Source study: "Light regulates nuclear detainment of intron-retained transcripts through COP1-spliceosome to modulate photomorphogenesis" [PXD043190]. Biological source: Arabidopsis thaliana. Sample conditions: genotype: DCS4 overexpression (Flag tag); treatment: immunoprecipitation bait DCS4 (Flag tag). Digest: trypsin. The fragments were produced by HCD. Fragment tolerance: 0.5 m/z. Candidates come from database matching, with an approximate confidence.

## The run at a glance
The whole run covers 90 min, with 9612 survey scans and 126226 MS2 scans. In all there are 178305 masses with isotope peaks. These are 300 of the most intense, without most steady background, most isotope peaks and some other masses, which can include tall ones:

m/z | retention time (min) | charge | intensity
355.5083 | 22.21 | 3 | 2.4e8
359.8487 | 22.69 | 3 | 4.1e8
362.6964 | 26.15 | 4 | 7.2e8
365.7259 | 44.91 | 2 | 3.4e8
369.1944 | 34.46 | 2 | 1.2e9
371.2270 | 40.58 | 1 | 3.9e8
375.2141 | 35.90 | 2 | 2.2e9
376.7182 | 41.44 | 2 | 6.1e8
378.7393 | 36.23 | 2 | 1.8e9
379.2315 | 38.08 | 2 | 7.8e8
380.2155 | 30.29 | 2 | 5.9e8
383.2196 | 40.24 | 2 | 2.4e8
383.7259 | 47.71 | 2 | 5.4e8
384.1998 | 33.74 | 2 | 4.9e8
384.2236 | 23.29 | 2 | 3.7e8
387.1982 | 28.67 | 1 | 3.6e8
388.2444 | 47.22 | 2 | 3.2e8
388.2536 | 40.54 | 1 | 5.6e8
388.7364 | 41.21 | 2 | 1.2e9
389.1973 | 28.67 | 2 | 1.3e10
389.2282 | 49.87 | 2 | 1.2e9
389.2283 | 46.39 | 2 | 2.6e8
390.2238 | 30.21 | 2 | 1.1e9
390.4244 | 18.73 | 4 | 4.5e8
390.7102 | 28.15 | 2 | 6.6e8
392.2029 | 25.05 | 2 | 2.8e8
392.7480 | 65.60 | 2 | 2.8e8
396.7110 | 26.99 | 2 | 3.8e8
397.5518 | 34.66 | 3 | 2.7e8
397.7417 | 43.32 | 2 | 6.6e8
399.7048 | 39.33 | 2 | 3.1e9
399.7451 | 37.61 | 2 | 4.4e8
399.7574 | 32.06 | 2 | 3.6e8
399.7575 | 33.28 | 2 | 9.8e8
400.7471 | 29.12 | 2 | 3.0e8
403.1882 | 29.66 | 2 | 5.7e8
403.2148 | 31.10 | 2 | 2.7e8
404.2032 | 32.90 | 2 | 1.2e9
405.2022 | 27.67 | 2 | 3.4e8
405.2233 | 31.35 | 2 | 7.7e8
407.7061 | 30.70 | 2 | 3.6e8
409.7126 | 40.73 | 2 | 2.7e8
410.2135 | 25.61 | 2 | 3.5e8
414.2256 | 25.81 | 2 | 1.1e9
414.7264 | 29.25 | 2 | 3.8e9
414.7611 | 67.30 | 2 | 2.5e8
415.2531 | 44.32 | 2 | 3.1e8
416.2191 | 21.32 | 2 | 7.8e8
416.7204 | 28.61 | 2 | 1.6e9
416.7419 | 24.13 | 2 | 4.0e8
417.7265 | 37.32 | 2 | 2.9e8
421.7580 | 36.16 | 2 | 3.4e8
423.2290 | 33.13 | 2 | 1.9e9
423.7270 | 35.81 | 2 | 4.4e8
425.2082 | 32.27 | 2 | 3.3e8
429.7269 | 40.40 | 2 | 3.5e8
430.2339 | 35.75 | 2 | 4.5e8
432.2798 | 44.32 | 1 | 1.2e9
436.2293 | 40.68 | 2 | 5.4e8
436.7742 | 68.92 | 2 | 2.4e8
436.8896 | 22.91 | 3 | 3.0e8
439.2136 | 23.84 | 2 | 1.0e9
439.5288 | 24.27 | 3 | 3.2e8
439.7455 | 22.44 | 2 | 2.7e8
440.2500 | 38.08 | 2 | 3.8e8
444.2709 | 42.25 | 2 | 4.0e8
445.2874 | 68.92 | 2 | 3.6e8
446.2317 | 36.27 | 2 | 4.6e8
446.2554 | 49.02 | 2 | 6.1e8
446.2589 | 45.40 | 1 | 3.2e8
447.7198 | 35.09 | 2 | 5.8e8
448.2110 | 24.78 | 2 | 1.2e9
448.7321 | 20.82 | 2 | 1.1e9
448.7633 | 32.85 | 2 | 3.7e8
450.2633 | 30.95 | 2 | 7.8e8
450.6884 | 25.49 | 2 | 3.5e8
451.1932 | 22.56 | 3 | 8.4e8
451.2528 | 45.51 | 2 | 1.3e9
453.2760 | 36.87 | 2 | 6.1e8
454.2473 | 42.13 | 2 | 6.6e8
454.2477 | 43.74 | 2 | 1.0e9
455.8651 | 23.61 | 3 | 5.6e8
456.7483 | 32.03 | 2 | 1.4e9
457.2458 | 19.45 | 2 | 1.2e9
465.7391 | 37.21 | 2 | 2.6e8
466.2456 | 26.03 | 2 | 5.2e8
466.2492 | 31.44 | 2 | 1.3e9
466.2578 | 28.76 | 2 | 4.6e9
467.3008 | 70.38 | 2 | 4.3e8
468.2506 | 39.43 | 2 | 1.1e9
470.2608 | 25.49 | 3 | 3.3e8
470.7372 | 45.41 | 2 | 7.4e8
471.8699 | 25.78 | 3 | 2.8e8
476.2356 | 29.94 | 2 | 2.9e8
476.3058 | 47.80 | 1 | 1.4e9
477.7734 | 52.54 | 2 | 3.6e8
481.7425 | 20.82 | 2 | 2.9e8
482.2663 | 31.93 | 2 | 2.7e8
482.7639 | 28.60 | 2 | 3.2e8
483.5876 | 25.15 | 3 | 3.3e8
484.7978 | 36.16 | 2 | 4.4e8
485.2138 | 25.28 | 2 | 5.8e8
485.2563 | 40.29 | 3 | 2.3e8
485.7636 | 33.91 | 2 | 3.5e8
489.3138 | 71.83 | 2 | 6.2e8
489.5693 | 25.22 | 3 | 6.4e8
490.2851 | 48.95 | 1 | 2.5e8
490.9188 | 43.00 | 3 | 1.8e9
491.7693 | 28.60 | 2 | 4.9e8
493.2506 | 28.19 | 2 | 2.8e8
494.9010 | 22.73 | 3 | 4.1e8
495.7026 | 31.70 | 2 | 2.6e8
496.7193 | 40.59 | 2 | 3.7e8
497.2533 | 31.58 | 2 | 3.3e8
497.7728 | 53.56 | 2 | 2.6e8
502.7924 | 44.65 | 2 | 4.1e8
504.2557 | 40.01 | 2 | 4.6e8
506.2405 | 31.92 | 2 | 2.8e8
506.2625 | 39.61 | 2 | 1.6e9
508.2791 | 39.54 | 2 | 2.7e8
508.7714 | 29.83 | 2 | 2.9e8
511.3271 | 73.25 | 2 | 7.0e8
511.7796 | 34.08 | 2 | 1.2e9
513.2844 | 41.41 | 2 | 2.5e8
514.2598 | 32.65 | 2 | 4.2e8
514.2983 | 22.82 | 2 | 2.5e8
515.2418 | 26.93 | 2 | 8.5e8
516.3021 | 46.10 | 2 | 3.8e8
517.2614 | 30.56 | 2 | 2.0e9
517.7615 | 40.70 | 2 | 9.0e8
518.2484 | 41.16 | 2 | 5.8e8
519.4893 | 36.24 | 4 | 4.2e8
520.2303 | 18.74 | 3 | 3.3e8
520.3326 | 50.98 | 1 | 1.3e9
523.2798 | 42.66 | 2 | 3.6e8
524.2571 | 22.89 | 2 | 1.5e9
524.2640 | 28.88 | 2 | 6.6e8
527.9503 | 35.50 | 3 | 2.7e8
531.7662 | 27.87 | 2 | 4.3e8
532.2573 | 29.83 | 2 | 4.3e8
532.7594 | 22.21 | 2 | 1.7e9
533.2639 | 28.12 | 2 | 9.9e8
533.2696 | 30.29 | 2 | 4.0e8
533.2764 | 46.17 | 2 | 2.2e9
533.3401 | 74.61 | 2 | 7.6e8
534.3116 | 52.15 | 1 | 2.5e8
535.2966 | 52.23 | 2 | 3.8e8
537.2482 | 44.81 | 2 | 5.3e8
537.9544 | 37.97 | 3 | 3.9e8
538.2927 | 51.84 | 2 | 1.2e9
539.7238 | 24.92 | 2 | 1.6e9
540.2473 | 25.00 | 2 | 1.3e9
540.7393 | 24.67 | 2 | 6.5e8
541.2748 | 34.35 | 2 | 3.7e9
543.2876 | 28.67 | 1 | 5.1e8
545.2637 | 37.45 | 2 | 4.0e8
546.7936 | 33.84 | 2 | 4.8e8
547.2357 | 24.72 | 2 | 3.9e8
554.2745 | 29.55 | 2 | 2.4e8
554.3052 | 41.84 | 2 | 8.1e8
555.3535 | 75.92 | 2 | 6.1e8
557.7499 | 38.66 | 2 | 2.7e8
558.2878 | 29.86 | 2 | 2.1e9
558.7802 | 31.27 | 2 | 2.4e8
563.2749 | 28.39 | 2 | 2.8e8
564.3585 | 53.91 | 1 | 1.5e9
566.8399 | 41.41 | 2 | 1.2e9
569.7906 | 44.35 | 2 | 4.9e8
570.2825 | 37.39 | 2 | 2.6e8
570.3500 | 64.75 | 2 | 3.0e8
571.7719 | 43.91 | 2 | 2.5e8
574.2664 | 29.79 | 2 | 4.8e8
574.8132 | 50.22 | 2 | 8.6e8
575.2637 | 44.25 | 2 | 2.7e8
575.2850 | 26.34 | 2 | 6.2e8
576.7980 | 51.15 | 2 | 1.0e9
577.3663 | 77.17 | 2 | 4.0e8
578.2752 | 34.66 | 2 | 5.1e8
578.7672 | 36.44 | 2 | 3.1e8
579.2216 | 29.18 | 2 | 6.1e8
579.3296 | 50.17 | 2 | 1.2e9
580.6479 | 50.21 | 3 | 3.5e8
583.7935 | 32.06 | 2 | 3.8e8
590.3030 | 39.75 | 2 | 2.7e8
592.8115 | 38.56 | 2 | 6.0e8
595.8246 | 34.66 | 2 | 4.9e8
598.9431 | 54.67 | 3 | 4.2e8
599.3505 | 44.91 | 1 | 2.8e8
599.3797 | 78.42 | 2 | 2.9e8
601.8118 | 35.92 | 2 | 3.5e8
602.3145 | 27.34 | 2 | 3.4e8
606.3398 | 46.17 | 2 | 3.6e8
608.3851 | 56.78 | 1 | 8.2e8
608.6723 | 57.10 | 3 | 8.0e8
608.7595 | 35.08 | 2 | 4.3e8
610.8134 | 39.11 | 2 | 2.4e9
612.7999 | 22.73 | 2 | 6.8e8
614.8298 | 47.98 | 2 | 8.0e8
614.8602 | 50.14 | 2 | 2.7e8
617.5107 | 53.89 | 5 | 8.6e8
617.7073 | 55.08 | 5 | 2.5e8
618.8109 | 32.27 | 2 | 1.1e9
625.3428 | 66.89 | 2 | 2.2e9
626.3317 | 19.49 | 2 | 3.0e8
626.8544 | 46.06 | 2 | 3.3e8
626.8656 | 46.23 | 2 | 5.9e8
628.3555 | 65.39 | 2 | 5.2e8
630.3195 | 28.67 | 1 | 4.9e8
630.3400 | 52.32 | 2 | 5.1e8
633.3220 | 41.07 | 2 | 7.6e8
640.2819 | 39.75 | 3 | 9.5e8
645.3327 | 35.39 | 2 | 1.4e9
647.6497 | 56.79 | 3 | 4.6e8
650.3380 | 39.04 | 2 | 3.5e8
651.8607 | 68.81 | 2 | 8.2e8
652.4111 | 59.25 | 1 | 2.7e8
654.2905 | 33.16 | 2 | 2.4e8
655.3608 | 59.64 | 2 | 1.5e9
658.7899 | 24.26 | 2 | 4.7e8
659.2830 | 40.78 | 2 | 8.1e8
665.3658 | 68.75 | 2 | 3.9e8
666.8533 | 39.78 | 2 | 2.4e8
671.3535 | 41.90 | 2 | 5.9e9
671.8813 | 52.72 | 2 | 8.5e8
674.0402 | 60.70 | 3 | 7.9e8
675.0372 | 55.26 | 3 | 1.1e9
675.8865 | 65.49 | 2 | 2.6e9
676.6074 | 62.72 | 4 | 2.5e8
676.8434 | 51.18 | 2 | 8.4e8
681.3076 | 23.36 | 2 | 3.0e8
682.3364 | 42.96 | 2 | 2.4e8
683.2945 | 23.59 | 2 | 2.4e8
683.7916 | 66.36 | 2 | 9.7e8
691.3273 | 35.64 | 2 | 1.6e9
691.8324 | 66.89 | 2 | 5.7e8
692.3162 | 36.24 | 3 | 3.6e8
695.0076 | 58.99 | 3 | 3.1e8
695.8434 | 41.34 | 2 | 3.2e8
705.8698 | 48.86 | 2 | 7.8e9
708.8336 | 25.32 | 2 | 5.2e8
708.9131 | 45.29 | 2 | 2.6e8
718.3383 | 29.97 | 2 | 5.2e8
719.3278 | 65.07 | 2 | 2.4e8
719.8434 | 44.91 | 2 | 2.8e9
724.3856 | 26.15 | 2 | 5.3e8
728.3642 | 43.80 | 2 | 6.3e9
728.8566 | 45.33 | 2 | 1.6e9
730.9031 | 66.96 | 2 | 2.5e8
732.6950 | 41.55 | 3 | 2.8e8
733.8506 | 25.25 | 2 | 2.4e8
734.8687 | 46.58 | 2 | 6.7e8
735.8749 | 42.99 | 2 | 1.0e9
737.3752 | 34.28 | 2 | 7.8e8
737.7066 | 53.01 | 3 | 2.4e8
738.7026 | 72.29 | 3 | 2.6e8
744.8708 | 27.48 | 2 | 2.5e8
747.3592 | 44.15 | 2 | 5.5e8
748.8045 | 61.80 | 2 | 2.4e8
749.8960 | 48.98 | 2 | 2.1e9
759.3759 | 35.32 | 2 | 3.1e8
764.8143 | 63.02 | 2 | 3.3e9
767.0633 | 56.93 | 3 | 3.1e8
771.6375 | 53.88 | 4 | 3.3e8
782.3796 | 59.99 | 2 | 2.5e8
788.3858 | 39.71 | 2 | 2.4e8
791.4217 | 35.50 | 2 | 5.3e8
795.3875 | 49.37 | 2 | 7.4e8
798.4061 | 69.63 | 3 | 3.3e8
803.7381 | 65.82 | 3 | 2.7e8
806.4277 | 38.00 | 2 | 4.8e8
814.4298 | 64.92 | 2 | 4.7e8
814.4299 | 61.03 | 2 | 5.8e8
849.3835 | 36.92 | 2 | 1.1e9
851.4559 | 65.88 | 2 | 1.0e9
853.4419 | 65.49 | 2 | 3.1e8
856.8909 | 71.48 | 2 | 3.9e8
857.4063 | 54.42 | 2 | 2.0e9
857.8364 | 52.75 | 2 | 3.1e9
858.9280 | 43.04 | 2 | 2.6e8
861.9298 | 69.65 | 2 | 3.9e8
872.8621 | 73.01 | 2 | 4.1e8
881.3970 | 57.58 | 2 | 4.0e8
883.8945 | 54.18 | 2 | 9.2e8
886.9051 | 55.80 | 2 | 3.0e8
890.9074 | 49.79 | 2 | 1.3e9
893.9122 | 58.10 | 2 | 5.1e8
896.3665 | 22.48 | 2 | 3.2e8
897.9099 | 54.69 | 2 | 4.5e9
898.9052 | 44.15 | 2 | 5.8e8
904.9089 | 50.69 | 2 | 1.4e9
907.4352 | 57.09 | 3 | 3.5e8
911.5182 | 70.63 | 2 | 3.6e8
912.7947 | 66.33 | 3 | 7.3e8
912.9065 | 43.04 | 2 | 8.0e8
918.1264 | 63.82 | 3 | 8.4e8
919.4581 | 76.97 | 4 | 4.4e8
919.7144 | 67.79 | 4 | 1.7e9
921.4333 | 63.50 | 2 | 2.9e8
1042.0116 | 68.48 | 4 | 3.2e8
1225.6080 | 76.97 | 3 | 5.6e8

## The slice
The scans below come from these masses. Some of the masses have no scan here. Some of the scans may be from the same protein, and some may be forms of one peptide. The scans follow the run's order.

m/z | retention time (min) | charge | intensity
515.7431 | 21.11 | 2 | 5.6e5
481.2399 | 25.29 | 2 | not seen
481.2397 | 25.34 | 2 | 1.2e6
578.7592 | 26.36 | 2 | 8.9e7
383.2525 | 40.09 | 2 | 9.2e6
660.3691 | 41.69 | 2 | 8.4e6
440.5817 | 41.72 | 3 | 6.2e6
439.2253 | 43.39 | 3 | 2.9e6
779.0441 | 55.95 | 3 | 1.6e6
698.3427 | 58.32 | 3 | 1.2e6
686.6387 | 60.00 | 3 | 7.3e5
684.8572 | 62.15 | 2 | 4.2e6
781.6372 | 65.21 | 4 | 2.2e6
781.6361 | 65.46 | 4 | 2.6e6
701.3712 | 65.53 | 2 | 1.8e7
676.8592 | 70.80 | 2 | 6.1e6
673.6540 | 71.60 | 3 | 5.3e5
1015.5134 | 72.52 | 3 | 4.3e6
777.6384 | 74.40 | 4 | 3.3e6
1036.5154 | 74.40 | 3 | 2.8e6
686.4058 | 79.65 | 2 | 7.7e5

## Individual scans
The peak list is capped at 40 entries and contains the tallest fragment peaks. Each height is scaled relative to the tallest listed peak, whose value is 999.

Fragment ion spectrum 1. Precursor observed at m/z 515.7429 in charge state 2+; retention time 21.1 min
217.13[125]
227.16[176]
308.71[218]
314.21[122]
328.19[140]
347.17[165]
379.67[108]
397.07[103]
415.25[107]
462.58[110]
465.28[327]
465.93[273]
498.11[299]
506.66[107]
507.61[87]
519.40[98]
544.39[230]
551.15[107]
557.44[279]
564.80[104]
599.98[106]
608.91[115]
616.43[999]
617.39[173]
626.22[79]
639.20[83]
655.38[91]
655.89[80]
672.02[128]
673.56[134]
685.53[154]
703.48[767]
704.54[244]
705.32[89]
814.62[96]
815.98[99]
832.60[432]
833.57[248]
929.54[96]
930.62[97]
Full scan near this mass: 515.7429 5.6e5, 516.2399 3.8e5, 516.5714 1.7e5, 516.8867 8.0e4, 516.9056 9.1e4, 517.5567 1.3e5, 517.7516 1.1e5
Ion assignments: y3+ +ATR (347.17), y4+ +D (462.58), y5+ +G (519.40), y6+ +P (616.43), y7+ +S (703.48), y8+ +E (832.60), y9+ +P (929.54), y9++ (465.28), b3+ +TPE (328.19), b4+ +S (415.25), y7-H2O+ (685.53), y6+ M+1 (617.39), y7+ M+1 (704.54), y8+ M+1 (833.57)
Shortlist:
- TPESPGDATR - 0.99

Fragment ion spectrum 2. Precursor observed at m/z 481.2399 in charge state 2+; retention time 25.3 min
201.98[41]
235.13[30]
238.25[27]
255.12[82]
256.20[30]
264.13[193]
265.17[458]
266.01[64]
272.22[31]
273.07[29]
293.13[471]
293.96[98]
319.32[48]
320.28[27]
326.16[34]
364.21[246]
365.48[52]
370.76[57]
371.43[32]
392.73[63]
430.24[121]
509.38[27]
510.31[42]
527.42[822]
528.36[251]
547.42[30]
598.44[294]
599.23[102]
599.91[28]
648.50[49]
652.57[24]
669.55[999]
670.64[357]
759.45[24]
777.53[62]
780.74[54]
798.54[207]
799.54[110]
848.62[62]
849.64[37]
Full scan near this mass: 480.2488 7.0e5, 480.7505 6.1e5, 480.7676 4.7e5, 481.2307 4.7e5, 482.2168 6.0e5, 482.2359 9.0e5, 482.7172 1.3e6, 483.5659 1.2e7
Ion assignments: y2+ +PR (272.22), y4+ +SA (430.24), y5+ +P (527.42), y5++ (264.13), y6+ +A (598.44), y7+ +A (669.55), y8+ +E (798.54), b2+ +YE (293.13), b3+ +A (364.21), y5-H2O+ (509.38), y5-NH3+ (510.31), a2+ (265.17), a8+ (759.45), y5+ M+1 (528.36), y7+ M+1 (670.64), y8+ M+1 (799.54)
Shortlist:
- YEAAPSAPR - 0.99

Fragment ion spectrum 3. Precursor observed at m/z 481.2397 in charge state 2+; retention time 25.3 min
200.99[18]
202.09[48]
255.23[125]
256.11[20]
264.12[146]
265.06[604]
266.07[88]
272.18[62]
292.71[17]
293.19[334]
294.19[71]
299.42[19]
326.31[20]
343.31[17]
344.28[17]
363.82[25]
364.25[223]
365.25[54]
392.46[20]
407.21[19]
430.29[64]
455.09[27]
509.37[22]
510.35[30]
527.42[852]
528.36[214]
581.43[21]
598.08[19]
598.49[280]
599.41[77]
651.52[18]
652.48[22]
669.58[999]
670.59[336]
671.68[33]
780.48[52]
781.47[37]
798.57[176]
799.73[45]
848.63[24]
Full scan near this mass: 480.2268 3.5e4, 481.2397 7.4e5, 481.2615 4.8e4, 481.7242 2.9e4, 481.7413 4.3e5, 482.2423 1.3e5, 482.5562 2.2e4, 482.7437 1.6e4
The same precursor as scan 2 and at about the same time. Shared peaks include that scan's b3+, y2+, y4+, y5+, y5++, y6+, y7+ and y8+.
Ion assignments: y2+ +PR (272.18), y3+ +A (343.31), y4+ +S (430.29), y5+ +P (527.42), y5++ (264.12), y6+ +A (598.49), y7+ +A (669.58), y8+ +E (798.57), b2+ +YE (293.19), b3+ +A (364.25), y5-H2O+ (509.37), y5-NH3+ (510.35), y6-NH3+ (581.43), y7-NH3+ (652.48), y8-H2O+ (780.48), a2+ (265.06), y2-NH3+ or y5-H2O++ (255.23), b3+ M+1 (365.25), y5+ M+1 (528.36), y6+ M+1 (599.41), y7+ M+1 (670.59), y8+ M+1 (799.73)
Shortlist:
- YEAAPSAPR - 0.99

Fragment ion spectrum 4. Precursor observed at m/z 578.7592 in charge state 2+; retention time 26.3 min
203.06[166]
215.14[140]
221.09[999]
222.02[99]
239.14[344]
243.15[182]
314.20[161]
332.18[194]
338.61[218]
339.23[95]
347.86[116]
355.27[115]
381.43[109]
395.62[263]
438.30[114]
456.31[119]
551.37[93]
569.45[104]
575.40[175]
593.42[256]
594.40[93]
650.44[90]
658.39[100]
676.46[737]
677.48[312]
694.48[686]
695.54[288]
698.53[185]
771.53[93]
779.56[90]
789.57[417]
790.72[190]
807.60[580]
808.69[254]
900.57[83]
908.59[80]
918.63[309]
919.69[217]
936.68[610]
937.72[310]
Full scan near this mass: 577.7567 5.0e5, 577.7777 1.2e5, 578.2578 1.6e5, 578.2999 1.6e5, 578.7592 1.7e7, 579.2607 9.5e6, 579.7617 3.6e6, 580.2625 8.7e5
Ion assignments: y2+ +SD (221.09), y9+ (918.63), b2+ +HT (239.14), b6+ (593.42), b7+ +T (694.48), b8+ +L (807.60), b9+ +E (936.68), y3-H2O+ (332.18), y9-H2O+ (900.57), b6-H2O+ (575.40), b7-H2O+ (676.46), b8-H2O+ (789.57), b6+ M+1 (594.40), b7-H2O+ M+1 (677.48), b7+ M+1 (695.54), b8-H2O+ M+1 (790.72), b8+ M+1 (808.69), y9+ M+1 (919.69), b9+ M+1 (937.72)
Shortlist:
- HTPEGATLESD - 0.99

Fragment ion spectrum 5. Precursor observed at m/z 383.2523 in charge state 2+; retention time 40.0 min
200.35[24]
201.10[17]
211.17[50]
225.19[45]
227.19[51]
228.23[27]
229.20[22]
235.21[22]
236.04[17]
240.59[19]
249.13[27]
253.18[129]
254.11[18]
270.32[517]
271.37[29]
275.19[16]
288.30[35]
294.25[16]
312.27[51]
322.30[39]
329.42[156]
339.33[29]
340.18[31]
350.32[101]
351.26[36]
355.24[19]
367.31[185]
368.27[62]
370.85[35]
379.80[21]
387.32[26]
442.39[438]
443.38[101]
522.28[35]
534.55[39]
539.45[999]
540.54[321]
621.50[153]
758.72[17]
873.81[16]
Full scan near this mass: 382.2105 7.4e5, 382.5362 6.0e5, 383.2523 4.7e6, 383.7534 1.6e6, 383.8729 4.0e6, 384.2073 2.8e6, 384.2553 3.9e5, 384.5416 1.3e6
Ion assignments: y3+ +PGR (329.42), y4+ +L (442.39), y5+ +P (539.45), y5++ (270.32), b2+ +IL (227.19), b5+ +PLP (534.55), y3-NH3+ (312.27), y5-NH3+ (522.28), y4+ M+1 (443.38), y5+ M+1 (540.54)
Shortlist:
- ILPLPGR - 0.98

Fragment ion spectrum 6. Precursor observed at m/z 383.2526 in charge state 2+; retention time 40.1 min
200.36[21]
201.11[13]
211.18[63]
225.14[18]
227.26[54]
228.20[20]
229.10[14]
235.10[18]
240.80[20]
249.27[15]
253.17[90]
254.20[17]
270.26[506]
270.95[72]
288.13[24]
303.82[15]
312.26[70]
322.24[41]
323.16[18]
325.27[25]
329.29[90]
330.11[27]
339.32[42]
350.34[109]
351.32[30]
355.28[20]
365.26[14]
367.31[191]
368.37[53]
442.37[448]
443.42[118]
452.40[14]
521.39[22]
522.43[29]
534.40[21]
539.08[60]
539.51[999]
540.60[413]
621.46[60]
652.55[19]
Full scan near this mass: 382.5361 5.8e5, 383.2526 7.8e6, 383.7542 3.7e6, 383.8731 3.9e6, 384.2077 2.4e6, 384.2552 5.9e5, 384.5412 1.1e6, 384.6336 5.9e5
Same precursor as scan 5 and at about the same time. Recurring here: that scan's b2+, b5+, y3+, y4+, y5+ and y5++.
Ion assignments: y3+ +PGR (329.29), y4+ +L (442.37), y5+ +P (539.51), y5++ (270.26), b2+ +IL (227.26), b5+ +PLP (534.40), y3-NH3+ (312.26), y5-H2O+ (521.39), y5-NH3+ (522.43), y4+ M+1 (443.42), y5+ M+1 (540.60)
Shortlist:
- ILPLPGR - 0.99

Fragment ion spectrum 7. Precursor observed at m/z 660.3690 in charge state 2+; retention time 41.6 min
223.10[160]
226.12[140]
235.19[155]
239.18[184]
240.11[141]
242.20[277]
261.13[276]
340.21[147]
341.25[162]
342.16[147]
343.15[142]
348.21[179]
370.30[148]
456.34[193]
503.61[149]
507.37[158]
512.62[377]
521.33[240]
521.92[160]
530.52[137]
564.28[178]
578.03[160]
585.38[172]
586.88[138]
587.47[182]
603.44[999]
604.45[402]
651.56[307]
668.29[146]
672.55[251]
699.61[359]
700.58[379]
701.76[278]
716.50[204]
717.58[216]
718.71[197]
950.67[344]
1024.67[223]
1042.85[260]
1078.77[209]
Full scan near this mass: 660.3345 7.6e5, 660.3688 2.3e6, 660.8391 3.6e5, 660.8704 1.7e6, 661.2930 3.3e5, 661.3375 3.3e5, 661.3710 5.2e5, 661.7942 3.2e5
Ion assignments: y2+ +IE (261.13), y3+ +S (348.21), y6+ +PGT (603.44), y7+ +L (716.50), y9+ +PH (950.67), b3+ +QKL (370.30), b6+ +PHL (717.58), b10++ (530.52), y6-H2O+ (585.38), b2-H2O+ (239.18), b5-NH3+ (587.47), b6-H2O+ (699.61), precursor-H2O++ (651.56)
Shortlist:
- QKLPHLPGTSIE - 0.99

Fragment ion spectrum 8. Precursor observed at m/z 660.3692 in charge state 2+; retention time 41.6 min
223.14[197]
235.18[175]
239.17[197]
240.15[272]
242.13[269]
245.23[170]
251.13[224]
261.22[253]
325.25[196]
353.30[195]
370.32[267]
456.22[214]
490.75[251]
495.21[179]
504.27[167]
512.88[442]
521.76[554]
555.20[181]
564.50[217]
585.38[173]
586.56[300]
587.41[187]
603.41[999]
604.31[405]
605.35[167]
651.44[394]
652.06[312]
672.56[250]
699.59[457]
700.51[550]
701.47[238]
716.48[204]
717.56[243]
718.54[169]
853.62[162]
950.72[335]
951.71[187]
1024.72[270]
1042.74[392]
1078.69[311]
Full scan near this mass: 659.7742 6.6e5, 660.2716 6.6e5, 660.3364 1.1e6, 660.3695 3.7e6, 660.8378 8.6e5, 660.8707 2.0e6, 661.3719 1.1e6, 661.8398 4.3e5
The same precursor as scan 7 and at about the same time. Shared peaks include that scan's b3+, b6+, y2+, y6+, y7+ and y9+.
Ion assignments: y2+ +IE (261.22), y6+ (603.41), y7+ +L (716.48), y9+ +PH (950.72), b3+ +QKL (370.32), b6+ +PHL (717.56), y6-H2O+ (585.38), b2-H2O+ (239.17), b2-NH3+ (240.15), b3-NH3+ (353.30), b6-H2O+ (699.59), b6-NH3+ (700.51), y8+ or b8-H2O+ (853.62), precursor-H2O++ (651.44), y6+ M+1 (604.31), b6-NH3+ M+1 (701.47), y9+ M+1 (951.71)
Shortlist:
- QKLPHLPGTSIE - 0.99

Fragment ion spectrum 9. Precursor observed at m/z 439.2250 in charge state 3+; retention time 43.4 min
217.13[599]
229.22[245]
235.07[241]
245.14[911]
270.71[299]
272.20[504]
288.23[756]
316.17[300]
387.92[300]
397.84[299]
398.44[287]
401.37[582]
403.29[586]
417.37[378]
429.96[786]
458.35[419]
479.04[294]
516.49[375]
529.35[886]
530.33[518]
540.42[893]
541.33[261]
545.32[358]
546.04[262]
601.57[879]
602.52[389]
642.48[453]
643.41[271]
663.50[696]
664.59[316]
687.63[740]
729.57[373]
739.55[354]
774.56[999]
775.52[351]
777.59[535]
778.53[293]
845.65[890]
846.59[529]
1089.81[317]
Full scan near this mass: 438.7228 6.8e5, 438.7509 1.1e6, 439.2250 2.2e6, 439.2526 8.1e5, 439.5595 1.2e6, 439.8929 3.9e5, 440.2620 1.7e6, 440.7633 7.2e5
Ion assignments: y3+ +LDR (403.29), y4+ +H (540.42), y4++ (270.71), y5+ +F (687.63), y6+ +S (774.56), y6++ (387.92), y7+ +A (845.65), y9+ +DE (1089.81), y9++ (545.32), y8-H2O++ (479.04), y4+ M+1 (541.33), y6+ M+1 (775.52), y7+ M+1 (846.59)
Shortlist:
- IIDEASFHLDR - 0.99

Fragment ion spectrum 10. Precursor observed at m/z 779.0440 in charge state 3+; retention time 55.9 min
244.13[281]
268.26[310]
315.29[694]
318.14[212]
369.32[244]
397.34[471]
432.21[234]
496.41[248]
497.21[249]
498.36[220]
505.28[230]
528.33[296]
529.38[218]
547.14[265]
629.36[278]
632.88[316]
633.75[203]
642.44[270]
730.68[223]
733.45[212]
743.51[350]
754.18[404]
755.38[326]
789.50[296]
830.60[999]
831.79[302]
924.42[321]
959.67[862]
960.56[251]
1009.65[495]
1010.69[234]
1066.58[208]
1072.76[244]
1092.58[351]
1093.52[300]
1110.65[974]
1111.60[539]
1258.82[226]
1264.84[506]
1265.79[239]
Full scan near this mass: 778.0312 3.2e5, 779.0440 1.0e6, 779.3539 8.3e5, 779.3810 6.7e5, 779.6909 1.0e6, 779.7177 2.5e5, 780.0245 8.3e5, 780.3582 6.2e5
Ion assignments: y6+ (528.33), y7+ +T (629.36), y8+ +T (730.68), b7+ (733.45), b9+ +FE (1009.65), b9++ (505.28), b10+ +T (1110.65), b12+ +PG (1264.84), b12++ (632.88), b14++ +IE (754.18), b21++ (1066.58), y3-NH3+ (244.13), b10-H2O+ (1092.58), b9+ M+1 (1010.69), b10-H2O+ M+1 (1093.52), b10+ M+1 (1111.60), b12+ M+1 (1265.79)
Shortlist:
- TPGHPENFETPGIEVTTGPLGQG - 0.90

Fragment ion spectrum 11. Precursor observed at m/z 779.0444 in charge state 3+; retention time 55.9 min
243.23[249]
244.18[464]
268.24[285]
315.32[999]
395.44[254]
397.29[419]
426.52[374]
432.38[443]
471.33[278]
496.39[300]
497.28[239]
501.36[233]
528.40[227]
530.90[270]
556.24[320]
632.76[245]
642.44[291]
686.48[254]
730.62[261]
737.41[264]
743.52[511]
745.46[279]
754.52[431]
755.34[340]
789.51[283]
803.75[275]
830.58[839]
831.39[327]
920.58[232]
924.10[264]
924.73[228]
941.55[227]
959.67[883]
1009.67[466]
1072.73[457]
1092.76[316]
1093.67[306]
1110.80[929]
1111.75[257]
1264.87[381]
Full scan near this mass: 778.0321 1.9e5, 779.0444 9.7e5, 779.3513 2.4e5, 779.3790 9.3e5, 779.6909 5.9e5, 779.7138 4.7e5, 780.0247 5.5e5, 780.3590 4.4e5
Same precursor as scan 10 and at about the same time. Shared peaks include that scan's b9+, b10+, b12+, b12++, y6+ and y8+.
Ion assignments: y5+ (471.33), y6+ +G (528.40), y8+ +TT (730.62), b9+ (1009.67), b10+ +T (1110.80), b10++ (556.24), b12+ +PG (1264.87), b12++ (632.76), b15++ +IEV (803.75), y3-H2O+ (243.23), y10-NH3+ (941.55), b10-H2O+ (1092.76), b10+ M+1 (1111.75)
Shortlist:
- TPGHPENFETPGIEVTTGPLGQG - 0.85
- another sequence or form - 0.15

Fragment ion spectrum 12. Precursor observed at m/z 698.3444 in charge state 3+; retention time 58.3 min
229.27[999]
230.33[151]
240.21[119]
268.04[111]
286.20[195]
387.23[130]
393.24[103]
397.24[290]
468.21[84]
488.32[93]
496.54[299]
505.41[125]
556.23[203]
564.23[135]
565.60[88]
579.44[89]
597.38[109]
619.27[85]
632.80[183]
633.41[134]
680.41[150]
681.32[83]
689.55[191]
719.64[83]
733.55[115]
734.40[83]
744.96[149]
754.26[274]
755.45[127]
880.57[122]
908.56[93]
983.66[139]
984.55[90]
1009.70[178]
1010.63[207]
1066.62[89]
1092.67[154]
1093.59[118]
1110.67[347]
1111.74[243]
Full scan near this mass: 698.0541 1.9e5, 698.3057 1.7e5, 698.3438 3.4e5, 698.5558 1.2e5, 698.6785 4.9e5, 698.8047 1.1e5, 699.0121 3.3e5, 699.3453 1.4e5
Against scan 10, this peptide measures about 242.10 Da lighter. Recurring here: scan 10's b7+, b9+, b9++, b10+, b12++ and b14++. Moved by the same mass: scan 10's y6+ to 286.20 (y3+ here), y7+ to 387.23 (y4+ here), y8+ to 488.32 (y5+ here).
Ion assignments: y2+ +PL (229.27), y3+ +G (286.20), y4+ +T (387.23), y5+ +T (488.32), y10+ (983.66), b4+ (393.24), b6+ +PE (619.27), b7+ +N (733.55), b8+ +F (880.57), b9+ +E (1009.70), b9++ (505.41), b10+ +T (1110.67), b10++ (556.23), b12++ +PG (632.80), b13++ +I (689.55), b14++ +E (754.26), b13-H2O++ (680.41), b14-H2O++ (744.96), y10+ M+1 (984.55), b10+ M+1 (1111.74)
Shortlist:
- TPGHPENFETPGIEVTTGPL - 0.99

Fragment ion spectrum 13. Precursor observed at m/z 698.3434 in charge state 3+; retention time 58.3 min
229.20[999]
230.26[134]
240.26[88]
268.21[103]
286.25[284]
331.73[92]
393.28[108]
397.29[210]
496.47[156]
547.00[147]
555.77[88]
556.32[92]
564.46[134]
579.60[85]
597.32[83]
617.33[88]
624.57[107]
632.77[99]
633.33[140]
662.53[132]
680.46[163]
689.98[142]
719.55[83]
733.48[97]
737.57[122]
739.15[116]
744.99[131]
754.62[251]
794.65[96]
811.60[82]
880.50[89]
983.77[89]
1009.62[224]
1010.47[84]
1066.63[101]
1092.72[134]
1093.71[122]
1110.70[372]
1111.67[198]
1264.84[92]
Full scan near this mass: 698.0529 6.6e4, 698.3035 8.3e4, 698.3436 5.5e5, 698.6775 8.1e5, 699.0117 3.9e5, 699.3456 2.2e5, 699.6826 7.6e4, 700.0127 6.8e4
The same precursor as scan 12 and at about the same time. Shared peaks include that scan's b7+, b8+, b9+, b10+, b10++, b12++, y2+ and y3+.
Ion assignments: y2+ +PL (229.20), y3+ +G (286.25), b4+ (393.28), b7+ +PEN (733.48), b8+ +F (880.50), b9+ +E (1009.62), b10+ +T (1110.70), b10++ (555.77), b12++ +PG (632.77), y3-H2O+ (268.21), y8-H2O+ (811.60), y11-H2O+ (1066.63), b10-H2O++ (547.00), b13-H2O++ (680.46), b14-H2O++ (744.99), b15-H2O++ (794.65), b9+ M+1 (1010.47), b10+ M+1 (1111.67)
Shortlist:
- TPGHPENFETPGIEVTTGPL - 0.90

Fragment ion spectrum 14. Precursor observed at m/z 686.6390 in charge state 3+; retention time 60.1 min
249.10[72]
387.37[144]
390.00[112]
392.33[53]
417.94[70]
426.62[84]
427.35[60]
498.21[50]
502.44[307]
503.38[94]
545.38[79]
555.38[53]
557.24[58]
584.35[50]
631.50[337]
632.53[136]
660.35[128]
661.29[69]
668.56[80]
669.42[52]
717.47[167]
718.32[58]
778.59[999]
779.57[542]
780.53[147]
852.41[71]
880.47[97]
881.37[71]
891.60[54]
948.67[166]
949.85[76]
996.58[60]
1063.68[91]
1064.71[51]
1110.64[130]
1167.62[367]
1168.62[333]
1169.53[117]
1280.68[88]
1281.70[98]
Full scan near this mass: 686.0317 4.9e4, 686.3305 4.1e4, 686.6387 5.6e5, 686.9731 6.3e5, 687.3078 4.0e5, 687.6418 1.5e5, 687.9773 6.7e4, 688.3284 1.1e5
Ion assignments: y3+ +LVR (387.37), y4+ +D (502.44), y5+ +E (631.50), y6+ +F (778.59), y6++ (390.00), y7+ +I (891.60), y8+ +G (948.67), y9+ +D (1063.68), b5+ (545.38), b6+ +D (660.35), b7+ +G (717.47), b8+ +Y (880.47), b9++ +D (498.21), b10+ +D (1110.64), b11+ +G (1167.62), b11++ (584.35), b12+ +I (1280.68), a8+ (852.41), y4+ M+1 (503.38), y5+ M+1 (632.53), b6+ M+1 (661.29), b7+ M+1 (718.32), y6+ M+1 (779.57), y8+ M+1 (949.85), y9+ M+1 (1064.71), b11+ M+1 (1168.62)
Shortlist:
- SDRGEDGYDDGIFEDLVR - 0.99

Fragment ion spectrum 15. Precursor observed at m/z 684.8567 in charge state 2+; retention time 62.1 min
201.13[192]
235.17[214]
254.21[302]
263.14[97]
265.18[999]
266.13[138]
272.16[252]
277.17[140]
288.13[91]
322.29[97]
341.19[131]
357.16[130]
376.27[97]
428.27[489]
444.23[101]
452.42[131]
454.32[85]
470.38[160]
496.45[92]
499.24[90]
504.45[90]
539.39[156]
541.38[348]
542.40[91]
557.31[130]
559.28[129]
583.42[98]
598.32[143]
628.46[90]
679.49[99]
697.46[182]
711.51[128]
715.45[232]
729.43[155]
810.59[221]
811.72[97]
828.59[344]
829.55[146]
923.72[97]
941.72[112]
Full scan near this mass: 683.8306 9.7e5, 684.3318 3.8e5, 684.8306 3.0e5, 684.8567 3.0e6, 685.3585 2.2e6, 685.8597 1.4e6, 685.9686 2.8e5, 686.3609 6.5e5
Ion assignments: y2+ +VM(+15.99) (265.18), y3+ +Y (428.27), y4+ +I (541.38), y6+ +GV (697.46), b2+ +IS (201.13), b3+ +A (272.16), b8+ (729.43), b9+ +V (828.59), b10+ +I (941.72), b3-H2O+ (254.21), b5-H2O+ (454.32), b6-H2O+ (583.42), b8-H2O+ (711.51), b9-H2O+ (810.59), y4+ M+1 (542.40), b9-H2O+ M+1 (811.72), b9+ M+1 (829.55)
Shortlist:
- ISALSEAGVIYVM(+15.99) - 0.99

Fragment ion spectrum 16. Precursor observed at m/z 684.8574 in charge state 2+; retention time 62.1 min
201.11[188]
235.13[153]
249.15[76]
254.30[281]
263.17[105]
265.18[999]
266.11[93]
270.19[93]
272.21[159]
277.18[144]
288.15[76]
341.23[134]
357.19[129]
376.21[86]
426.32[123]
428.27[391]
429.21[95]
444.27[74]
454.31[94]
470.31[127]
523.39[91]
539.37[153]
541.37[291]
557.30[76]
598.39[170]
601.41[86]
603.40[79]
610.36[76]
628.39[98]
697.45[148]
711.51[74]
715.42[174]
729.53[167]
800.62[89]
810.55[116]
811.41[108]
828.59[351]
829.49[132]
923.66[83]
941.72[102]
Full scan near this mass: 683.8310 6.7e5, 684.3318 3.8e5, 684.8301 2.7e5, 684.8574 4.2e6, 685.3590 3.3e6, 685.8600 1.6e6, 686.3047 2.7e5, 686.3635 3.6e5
The same precursor as scan 15 and at about the same time. The peaks in common include scan 15's b3+, b8+, b9+, b10+, y2+, y3+, y4+ and y6+.
Ion assignments: y2+ +VM(+15.99) (265.18), y3+ +Y (428.27), y4+ +I (541.37), y6+ +GV (697.45), b2+ +IS (201.11), b3+ +A (272.21), b6+ +LSE (601.41), b8+ +AG (729.53), b9+ +V (828.59), b10+ +I (941.72), y4-H2O+ (523.39), b3-H2O+ (254.30), b5-H2O+ (454.31), b8-H2O+ (711.51), b9-H2O+ (810.55), b10-H2O+ (923.66), a5+ (444.27), y3+ M+1 (429.21), b9+ M+1 (829.49)
Shortlist:
- ISALSEAGVIYVM(+15.99) - 0.99

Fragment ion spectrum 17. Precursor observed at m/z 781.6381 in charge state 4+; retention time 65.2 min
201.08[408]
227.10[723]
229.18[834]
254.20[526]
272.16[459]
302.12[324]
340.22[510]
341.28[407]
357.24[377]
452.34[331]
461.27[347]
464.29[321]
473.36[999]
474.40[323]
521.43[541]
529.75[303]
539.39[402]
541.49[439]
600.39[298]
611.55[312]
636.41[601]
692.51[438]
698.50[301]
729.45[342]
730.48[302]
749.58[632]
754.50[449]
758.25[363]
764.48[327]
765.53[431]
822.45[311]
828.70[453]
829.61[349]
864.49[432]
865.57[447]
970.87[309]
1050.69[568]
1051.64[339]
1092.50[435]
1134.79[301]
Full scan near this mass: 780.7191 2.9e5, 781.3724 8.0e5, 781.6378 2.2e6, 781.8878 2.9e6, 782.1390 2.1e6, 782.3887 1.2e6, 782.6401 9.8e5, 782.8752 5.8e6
Against scan 16, this peptide measures about 1754.82 Da heavier. The peaks in common include scan 16's b2+, b3+ and b8+.
Ion assignments: y2+ +PI (229.18), y3+ +Q (357.24), y6+ +PTH (692.51), y7+ +G (749.58), y8+ +D (864.49), y10+ +GE (1050.69), y20++ (1092.50), b2+ +IS (201.08), b3+ +A (272.16), b8+ (729.45), y10+ M+1 (1051.64)
Shortlist:
- ISALSEAGVIYVM(+15.99)THDSIGLGEDGPTHQPI - 0.90

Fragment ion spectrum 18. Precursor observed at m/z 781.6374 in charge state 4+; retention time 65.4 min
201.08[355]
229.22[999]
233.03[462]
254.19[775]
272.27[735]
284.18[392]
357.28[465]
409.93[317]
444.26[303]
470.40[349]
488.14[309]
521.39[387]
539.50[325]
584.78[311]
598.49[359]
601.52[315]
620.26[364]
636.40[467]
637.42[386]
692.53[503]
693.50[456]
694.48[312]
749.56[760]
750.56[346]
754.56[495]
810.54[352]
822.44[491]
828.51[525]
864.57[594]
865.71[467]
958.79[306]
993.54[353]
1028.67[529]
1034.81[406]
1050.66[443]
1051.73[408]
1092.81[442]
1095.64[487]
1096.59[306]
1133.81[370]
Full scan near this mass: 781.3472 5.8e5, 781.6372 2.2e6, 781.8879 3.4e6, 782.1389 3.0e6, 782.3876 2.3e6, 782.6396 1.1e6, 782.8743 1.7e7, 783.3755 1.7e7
The same precursor as scan 17 and at about the same time. Shared peaks include that scan's b3+, y2+, y3+, y6+, y7+, y8+ and y10+.
Ion assignments: y2+ +PI (229.22), y3+ +Q (357.28), y6+ +PTH (692.53), y7+ +G (749.56), y8+ +D (864.57), y9+ +E (993.54), y10+ +G (1050.66), b3+ +ISA (272.27), b6+ +LSE (601.52), b9+ +AGV (828.51), b9-H2O+ (810.54), y7+ M+1 (750.56)
Shortlist:
- ISALSEAGVIYVM(+15.99)THDSIGLGEDGPTHQPI - 0.90

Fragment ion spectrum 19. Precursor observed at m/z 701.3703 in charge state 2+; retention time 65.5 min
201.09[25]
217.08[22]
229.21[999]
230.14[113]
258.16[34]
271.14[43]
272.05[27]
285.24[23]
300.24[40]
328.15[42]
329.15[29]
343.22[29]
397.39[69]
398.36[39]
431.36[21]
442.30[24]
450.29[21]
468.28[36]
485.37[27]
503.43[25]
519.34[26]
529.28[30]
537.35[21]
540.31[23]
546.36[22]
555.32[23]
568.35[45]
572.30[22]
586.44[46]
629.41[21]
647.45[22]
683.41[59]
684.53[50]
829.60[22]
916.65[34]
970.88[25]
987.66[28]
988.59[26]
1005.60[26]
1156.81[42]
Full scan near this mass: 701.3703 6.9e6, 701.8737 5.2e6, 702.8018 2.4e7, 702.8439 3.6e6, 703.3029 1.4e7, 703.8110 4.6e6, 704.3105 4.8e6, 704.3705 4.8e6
Ion assignments: y2+ +PL (229.21), y3+ +A (300.24), y4+ +P (397.39), y8+ (683.41), b2+ +SI (201.09), b3+ +G (258.16), b5+ +IN (485.37), b6+ +S (572.30), b11+ (1005.60), y5-H2O+ (450.29), y6-H2O+ (537.35), b9-H2O+ (829.60), b11-H2O+ (987.66), a4+ (343.22)
Shortlist:
- SIGINSFGASAPAPL - 0.99

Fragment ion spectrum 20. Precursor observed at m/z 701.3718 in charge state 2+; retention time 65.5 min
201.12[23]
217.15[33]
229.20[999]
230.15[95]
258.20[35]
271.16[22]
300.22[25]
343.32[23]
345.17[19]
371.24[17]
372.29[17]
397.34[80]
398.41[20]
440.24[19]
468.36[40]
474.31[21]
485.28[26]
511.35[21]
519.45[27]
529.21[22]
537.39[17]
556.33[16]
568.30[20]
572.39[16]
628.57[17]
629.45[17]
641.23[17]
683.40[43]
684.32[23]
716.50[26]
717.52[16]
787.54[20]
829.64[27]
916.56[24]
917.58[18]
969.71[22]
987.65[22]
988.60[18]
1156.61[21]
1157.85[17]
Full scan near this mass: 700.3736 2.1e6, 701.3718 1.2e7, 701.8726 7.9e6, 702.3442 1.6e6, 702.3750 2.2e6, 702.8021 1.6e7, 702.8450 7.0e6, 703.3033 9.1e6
Same precursor as scan 19 and at about the same time. Shared peaks include scan 19's b2+, b3+, b5+, y2+, y3+, y4+ and y8+.
Ion assignments: y2+ +PL (229.20), y3+ +A (300.22), y4+ +P (397.34), y8+ (683.40), b2+ +SI (201.12), b3+ +G (258.20), b4+ +I (371.24), b5+ +N (485.28), b10-H2O+ (916.56), b11-H2O+ (987.65), b13-NH3+ (1156.61), a4+ (343.32), y4+ M+1 (398.41), y8+ M+1 (684.32)
Shortlist:
- SIGINSFGASAPAPL - 0.99

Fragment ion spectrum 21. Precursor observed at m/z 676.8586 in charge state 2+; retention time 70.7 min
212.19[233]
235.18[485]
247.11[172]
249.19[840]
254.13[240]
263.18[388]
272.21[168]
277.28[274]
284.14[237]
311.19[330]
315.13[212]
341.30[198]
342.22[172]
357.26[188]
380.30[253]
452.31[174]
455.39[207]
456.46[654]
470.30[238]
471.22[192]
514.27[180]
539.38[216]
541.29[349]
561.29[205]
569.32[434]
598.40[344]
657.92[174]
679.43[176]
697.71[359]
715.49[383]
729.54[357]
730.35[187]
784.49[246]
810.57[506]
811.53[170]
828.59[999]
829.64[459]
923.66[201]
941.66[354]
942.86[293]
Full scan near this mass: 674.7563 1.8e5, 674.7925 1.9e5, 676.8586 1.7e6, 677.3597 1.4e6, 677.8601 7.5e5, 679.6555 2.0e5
Ion assignments: y2+ +VM (249.19), b3+ +ISA (272.21), b8+ (729.54), b9+ +V (828.59), b10+ +I (941.66), b3-H2O+ (254.13), b9-H2O+ (810.57), b10-H2O+ (923.66), a4+ (357.26), b8+ M+1 (730.35), b9-H2O+ M+1 (811.53), b9+ M+1 (829.64)
Shortlist:
- ISALSEAGVIYVM - 0.35
- another sequence or form - 0.65

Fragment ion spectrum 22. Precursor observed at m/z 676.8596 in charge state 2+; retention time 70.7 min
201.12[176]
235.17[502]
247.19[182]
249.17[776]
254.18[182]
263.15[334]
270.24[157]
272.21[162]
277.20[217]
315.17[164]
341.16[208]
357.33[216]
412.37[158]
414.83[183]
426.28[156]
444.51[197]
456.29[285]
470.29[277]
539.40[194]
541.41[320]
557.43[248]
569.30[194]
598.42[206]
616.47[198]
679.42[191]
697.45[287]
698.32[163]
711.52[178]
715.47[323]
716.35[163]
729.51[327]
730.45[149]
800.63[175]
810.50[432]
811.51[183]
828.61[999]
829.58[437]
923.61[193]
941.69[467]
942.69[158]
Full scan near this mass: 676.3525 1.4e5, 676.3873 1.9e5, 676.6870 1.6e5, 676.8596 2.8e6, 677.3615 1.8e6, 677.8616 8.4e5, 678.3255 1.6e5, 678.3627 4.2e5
Compared with scan 15, the neutral mass is about 15.99 Da lighter. The peaks in common include that scan's b2+, b3+, b8+, b9+ and b10+. Moved by the same mass: scan 15's y2+ to 249.17, y3+ to 412.37.
Ion assignments: y2+ +VM (249.17), y3+ +Y (412.37), b2+ +IS (201.12), b3+ +A (272.21), b8+ (729.51), b9+ +V (828.61), b10+ +I (941.69), b3-H2O+ (254.18), b8-H2O+ (711.52), b9-H2O+ (810.50), b10-H2O+ (923.61), a4+ (357.33), a5+ (444.51), b8+ M+1 (730.45), b9-H2O+ M+1 (811.51), b9+ M+1 (829.58), b10+ M+1 (942.69)
Shortlist:
- ISALSEAGVIYVM - 0.98

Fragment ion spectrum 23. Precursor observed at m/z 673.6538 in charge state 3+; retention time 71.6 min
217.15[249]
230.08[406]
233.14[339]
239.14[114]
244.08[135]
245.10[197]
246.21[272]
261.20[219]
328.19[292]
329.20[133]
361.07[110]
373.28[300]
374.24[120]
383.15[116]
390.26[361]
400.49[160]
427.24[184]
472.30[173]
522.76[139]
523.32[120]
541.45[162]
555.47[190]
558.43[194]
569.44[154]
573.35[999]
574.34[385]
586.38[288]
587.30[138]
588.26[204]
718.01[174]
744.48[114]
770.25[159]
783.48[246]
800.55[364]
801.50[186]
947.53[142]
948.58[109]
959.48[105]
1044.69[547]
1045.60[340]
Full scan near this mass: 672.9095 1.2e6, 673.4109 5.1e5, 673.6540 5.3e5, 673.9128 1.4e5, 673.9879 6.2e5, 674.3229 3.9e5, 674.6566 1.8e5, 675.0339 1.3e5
Ion assignments: y2+ +VK (246.21), y3+ +D (361.07), y5+ +PD (573.35), y7+ +QV (800.55), y8+ +F (947.53), y9+ +P (1044.69), y9++ (522.76), b2+ +NN(+0.98) (230.08), b4+ +LG (400.49), b5+ +W (586.38), y5-H2O+ (555.47), y7-NH3+ (783.48), b5-NH3+ (569.44), a5+ (558.43), y5+ M+1 (574.34), y7+ M+1 (801.50), y8+ M+1 (948.58), y9+ M+1 (1045.60)
Shortlist:
- NN(+0.98)LGWPYEPFQVPDDVK - 0.85
- N(+0.98)NLGWPYEPFQVPDDVK - 0.15
The doubt is over which residue is modified.

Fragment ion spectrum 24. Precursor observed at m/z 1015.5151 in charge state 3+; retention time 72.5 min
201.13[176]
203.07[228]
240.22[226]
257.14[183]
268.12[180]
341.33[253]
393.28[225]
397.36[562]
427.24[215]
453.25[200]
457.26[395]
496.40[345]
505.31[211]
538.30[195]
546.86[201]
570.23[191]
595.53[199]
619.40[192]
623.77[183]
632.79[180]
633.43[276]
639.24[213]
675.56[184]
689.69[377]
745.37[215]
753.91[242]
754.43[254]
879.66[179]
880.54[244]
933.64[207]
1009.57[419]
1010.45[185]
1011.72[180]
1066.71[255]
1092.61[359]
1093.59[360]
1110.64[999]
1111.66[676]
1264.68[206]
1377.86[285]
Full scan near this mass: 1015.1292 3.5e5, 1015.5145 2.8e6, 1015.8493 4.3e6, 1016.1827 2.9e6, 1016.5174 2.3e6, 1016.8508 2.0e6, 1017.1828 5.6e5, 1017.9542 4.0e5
Compared with scan 11, the neutral mass is about 709.41 Da heavier. Shared peaks include scan 11's b9+, b10+, b12+ and b12++.
Ion assignments: b4+ (393.28), b6+ +PE (619.40), b8+ +NF (880.54), b9+ +E (1009.57), b9++ (505.31), b10+ +T (1110.64), b12+ +PG (1264.68), b12++ (632.79), b13+ +I (1377.86), b13++ (689.69), b14++ +E (753.91), y4-H2O+ (341.33), b10-H2O+ (1092.61), b10-NH3+ (1093.59), b21++ or y12-NH3+ (1066.71), b9+ M+1 (1010.45), b10+ M+1 (1111.66)
Shortlist:
- TPGHPENFETPGIEVTTGPLGQGIANAVGLA - 0.90

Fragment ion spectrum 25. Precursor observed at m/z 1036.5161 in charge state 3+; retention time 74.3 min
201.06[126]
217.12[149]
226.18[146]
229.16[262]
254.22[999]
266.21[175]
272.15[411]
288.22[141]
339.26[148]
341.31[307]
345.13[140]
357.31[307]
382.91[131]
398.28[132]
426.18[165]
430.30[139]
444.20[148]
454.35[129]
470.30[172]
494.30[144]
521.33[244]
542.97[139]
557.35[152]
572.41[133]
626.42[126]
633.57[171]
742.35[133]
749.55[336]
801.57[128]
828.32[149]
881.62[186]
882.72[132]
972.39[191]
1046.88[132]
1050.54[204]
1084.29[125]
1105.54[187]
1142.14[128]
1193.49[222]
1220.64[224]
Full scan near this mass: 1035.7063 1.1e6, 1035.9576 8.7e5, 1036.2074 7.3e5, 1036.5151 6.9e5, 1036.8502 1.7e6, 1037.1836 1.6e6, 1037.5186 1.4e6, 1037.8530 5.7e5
Relative to scan 18, the neutral mass is about 15.99 Da lighter. Shared peaks include that scan's b3+, y2+, y3+, y7+ and y10+.
Ion assignments: y2+ +PI (229.16), y3+ +Q (357.31), y4+ +H (494.30), y7+ +GPT (749.55), y10+ +GED (1050.54), y12+ +GL (1220.64), y20++ (1084.29), b2+ +IS (201.06), b3+ +A (272.15), y3-H2O+ (339.26), b3-H2O+ (254.22), b5-H2O+ (454.35)
Shortlist:
- ISALSEAGVIYVMTHDSIGLGEDGPTHQPI - 0.90

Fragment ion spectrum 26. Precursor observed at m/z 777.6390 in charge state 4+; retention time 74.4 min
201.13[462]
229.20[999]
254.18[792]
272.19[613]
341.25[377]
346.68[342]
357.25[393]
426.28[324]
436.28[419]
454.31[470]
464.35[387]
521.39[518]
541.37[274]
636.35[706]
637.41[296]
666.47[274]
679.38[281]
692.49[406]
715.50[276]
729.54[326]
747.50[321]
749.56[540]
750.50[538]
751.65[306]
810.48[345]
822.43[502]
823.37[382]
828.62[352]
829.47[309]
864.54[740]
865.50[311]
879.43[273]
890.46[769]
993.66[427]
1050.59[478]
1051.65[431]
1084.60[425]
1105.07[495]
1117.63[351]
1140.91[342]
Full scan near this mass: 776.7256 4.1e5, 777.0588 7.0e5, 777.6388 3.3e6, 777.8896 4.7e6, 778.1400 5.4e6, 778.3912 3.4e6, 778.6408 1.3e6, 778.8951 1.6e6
The same neutral mass as scan 25, in a different charge state and at about the same time. Recurring here: scan 25's b2+, b3+, y2+, y3+, y7+ and y10+.
Ion assignments: y2+ +PI (229.20), y3+ +Q (357.25), y6+ +PTH (692.49), y7+ +G (749.56), y8+ +D (864.54), y9+ +E (993.66), y10+ +G (1050.59), y21++ (1140.91), b2+ +IS (201.13), b3+ +A (272.19), b8+ (729.54), b9+ +V (828.62), y8+ M+1 (865.50)
Shortlist:
- ISALSEAGVIYVMTHDSIGLGEDGPTHQPI - 0.90

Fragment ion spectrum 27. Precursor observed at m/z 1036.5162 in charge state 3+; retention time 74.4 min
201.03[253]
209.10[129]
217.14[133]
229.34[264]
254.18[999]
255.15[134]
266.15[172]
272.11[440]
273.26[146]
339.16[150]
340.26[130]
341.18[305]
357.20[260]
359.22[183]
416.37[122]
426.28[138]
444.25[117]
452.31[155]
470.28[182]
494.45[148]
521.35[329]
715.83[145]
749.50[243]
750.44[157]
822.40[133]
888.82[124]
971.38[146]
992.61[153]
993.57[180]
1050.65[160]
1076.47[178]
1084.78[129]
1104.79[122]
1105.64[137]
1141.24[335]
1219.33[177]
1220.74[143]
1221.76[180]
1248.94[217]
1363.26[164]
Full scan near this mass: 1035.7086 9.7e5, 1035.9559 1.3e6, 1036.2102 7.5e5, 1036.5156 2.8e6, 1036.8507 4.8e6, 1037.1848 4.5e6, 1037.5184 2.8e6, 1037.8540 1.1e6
The same neutral mass as scan 26, in a different charge state and at about the same time. Shared peaks include scan 26's b2+, b3+, y2+, y3+, y7+, y9+ and y10+.
Ion assignments: y2+ +PI (229.34), y3+ +Q (357.20), y4+ +H (494.45), y7+ +GPT (749.50), y9+ +ED (993.57), y10+ +G (1050.65), y12+ +GL (1220.74), b2+ +IS (201.03), b3+ +A (272.11), b11+ (1104.79), b3-H2O+ (254.18)
Shortlist:
- ISALSEAGVIYVMTHDSIGLGEDGPTHQPI - 0.90

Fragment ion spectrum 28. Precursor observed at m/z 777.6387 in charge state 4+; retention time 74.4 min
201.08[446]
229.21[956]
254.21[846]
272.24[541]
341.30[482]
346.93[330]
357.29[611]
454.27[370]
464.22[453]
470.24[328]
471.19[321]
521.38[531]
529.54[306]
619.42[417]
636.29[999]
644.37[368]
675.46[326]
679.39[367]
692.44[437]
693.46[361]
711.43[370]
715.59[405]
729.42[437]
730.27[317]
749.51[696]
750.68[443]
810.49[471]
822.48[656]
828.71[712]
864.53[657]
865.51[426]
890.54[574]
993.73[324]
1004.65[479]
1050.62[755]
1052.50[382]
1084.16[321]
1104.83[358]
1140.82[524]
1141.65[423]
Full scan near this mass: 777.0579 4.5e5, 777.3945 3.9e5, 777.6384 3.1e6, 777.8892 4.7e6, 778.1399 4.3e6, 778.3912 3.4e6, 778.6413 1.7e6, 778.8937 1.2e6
The same neutral mass as scan 25, at another charge and at about the same time. Shared peaks include that scan's b3+, y2+, y3+, y7+, y10+ and y20++.
Ion assignments: y2+ +PI (229.21), y3+ +Q (357.29), y6+ +PTH (692.44), y6++ (346.93), y7+ +G (749.51), y8+ +D (864.53), y10+ +GE (1050.62), y20++ (1084.16), y21++ +I (1140.82), b3+ +ISA (272.24), b8+ (729.42), b3-H2O+ (254.21), b9-H2O+ (810.49), y7+ M+1 (750.68), y8+ M+1 (865.51)
Shortlist:
- ISALSEAGVIYVMTHDSIGLGEDGPTHQPI - 0.90

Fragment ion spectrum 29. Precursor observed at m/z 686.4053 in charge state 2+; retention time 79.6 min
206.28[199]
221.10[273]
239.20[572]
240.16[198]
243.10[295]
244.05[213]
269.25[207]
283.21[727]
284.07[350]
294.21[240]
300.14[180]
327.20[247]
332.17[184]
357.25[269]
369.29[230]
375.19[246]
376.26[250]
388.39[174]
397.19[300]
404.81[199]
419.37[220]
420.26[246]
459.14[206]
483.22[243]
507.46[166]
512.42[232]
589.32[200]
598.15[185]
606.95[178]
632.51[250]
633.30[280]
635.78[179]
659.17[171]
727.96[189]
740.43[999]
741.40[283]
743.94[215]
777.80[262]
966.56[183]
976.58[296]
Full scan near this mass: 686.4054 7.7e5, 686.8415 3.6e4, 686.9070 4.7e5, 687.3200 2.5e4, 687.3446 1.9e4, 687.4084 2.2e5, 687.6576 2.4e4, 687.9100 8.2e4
Ion assignments: nothing assigned
Shortlist: no confident match

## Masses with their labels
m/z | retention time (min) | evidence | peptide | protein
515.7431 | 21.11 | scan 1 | TPESPGDATR | TKL-1
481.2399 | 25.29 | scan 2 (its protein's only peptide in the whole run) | YEAAPSAPR | MDH9.17 (rests on one peptide)
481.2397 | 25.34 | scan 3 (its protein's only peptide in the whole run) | YEAAPSAPR | MDH9.17 (rests on one peptide)
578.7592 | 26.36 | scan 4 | HTPEGATLESD | TKL-1
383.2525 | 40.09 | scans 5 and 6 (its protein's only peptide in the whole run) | ILPLPGR | CMT2 (rests on one peptide)
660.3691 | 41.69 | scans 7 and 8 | QKLPHLPGTSIE | TKL-1
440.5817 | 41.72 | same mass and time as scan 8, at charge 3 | QKLPHLPGTSIE | TKL-1
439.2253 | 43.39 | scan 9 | IIDEASFHLDR | KTI12
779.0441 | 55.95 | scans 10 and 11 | TPGHPENFETPGIEVTTGPLGQG | TKL-1
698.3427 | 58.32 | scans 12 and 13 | TPGHPENFETPGIEVTTGPL | TKL-1
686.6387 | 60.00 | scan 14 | SDRGEDGYDDGIFEDLVR | KTI12
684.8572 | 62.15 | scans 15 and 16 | ISALSEAGVIYVM(+15.99) | TKL-1 (or a close relative)
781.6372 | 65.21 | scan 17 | ISALSEAGVIYVM(+15.99)THDSIGLGEDGPTHQPI | TKL-1 (or a close relative)
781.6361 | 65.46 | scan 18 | ISALSEAGVIYVM(+15.99)THDSIGLGEDGPTHQPI | TKL-1 (or a close relative)
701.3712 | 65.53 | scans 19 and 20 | SIGINSFGASAPAPL | TKL-1
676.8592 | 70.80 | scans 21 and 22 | ISALSEAGVIYVM | TKL-1 (or a close relative)
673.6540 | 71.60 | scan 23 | NN(+0.98)LGWPYEPFQVPDDVK (site uncertain) | TKL-1
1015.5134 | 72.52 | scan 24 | TPGHPENFETPGIEVTTGPLGQGIANAVGLA | TKL-1
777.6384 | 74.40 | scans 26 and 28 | ISALSEAGVIYVMTHDSIGLGEDGPTHQPI | TKL-1 (or a close relative)
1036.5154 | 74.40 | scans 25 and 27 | ISALSEAGVIYVMTHDSIGLGEDGPTHQPI | TKL-1 (or a close relative)
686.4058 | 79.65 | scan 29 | not assigned | -

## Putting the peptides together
- Scans 1, 4, 7, 8, 10, 11, 12, 13, 15, 16, 17, 18, 19, 20, 22, 23, 24, 25, 26, 27 and 28: 10 peptides of Transketolase-1, chloroplastic (TKL-1, Q8RWV0). These scans cover residues 175-205, 354-370, 376-386, 425-434, 525-554, 599-610 and 707-721 of its 741 residues. 2 of the peptides could also come from a close relative. Scan 21 may belong here too.
- Scans 9 and 14: 2 peptides of Protein KTI12 homolog (KTI12, Q9LMH0). These scans cover residues 36-46 and 123-140 of its 302 residues.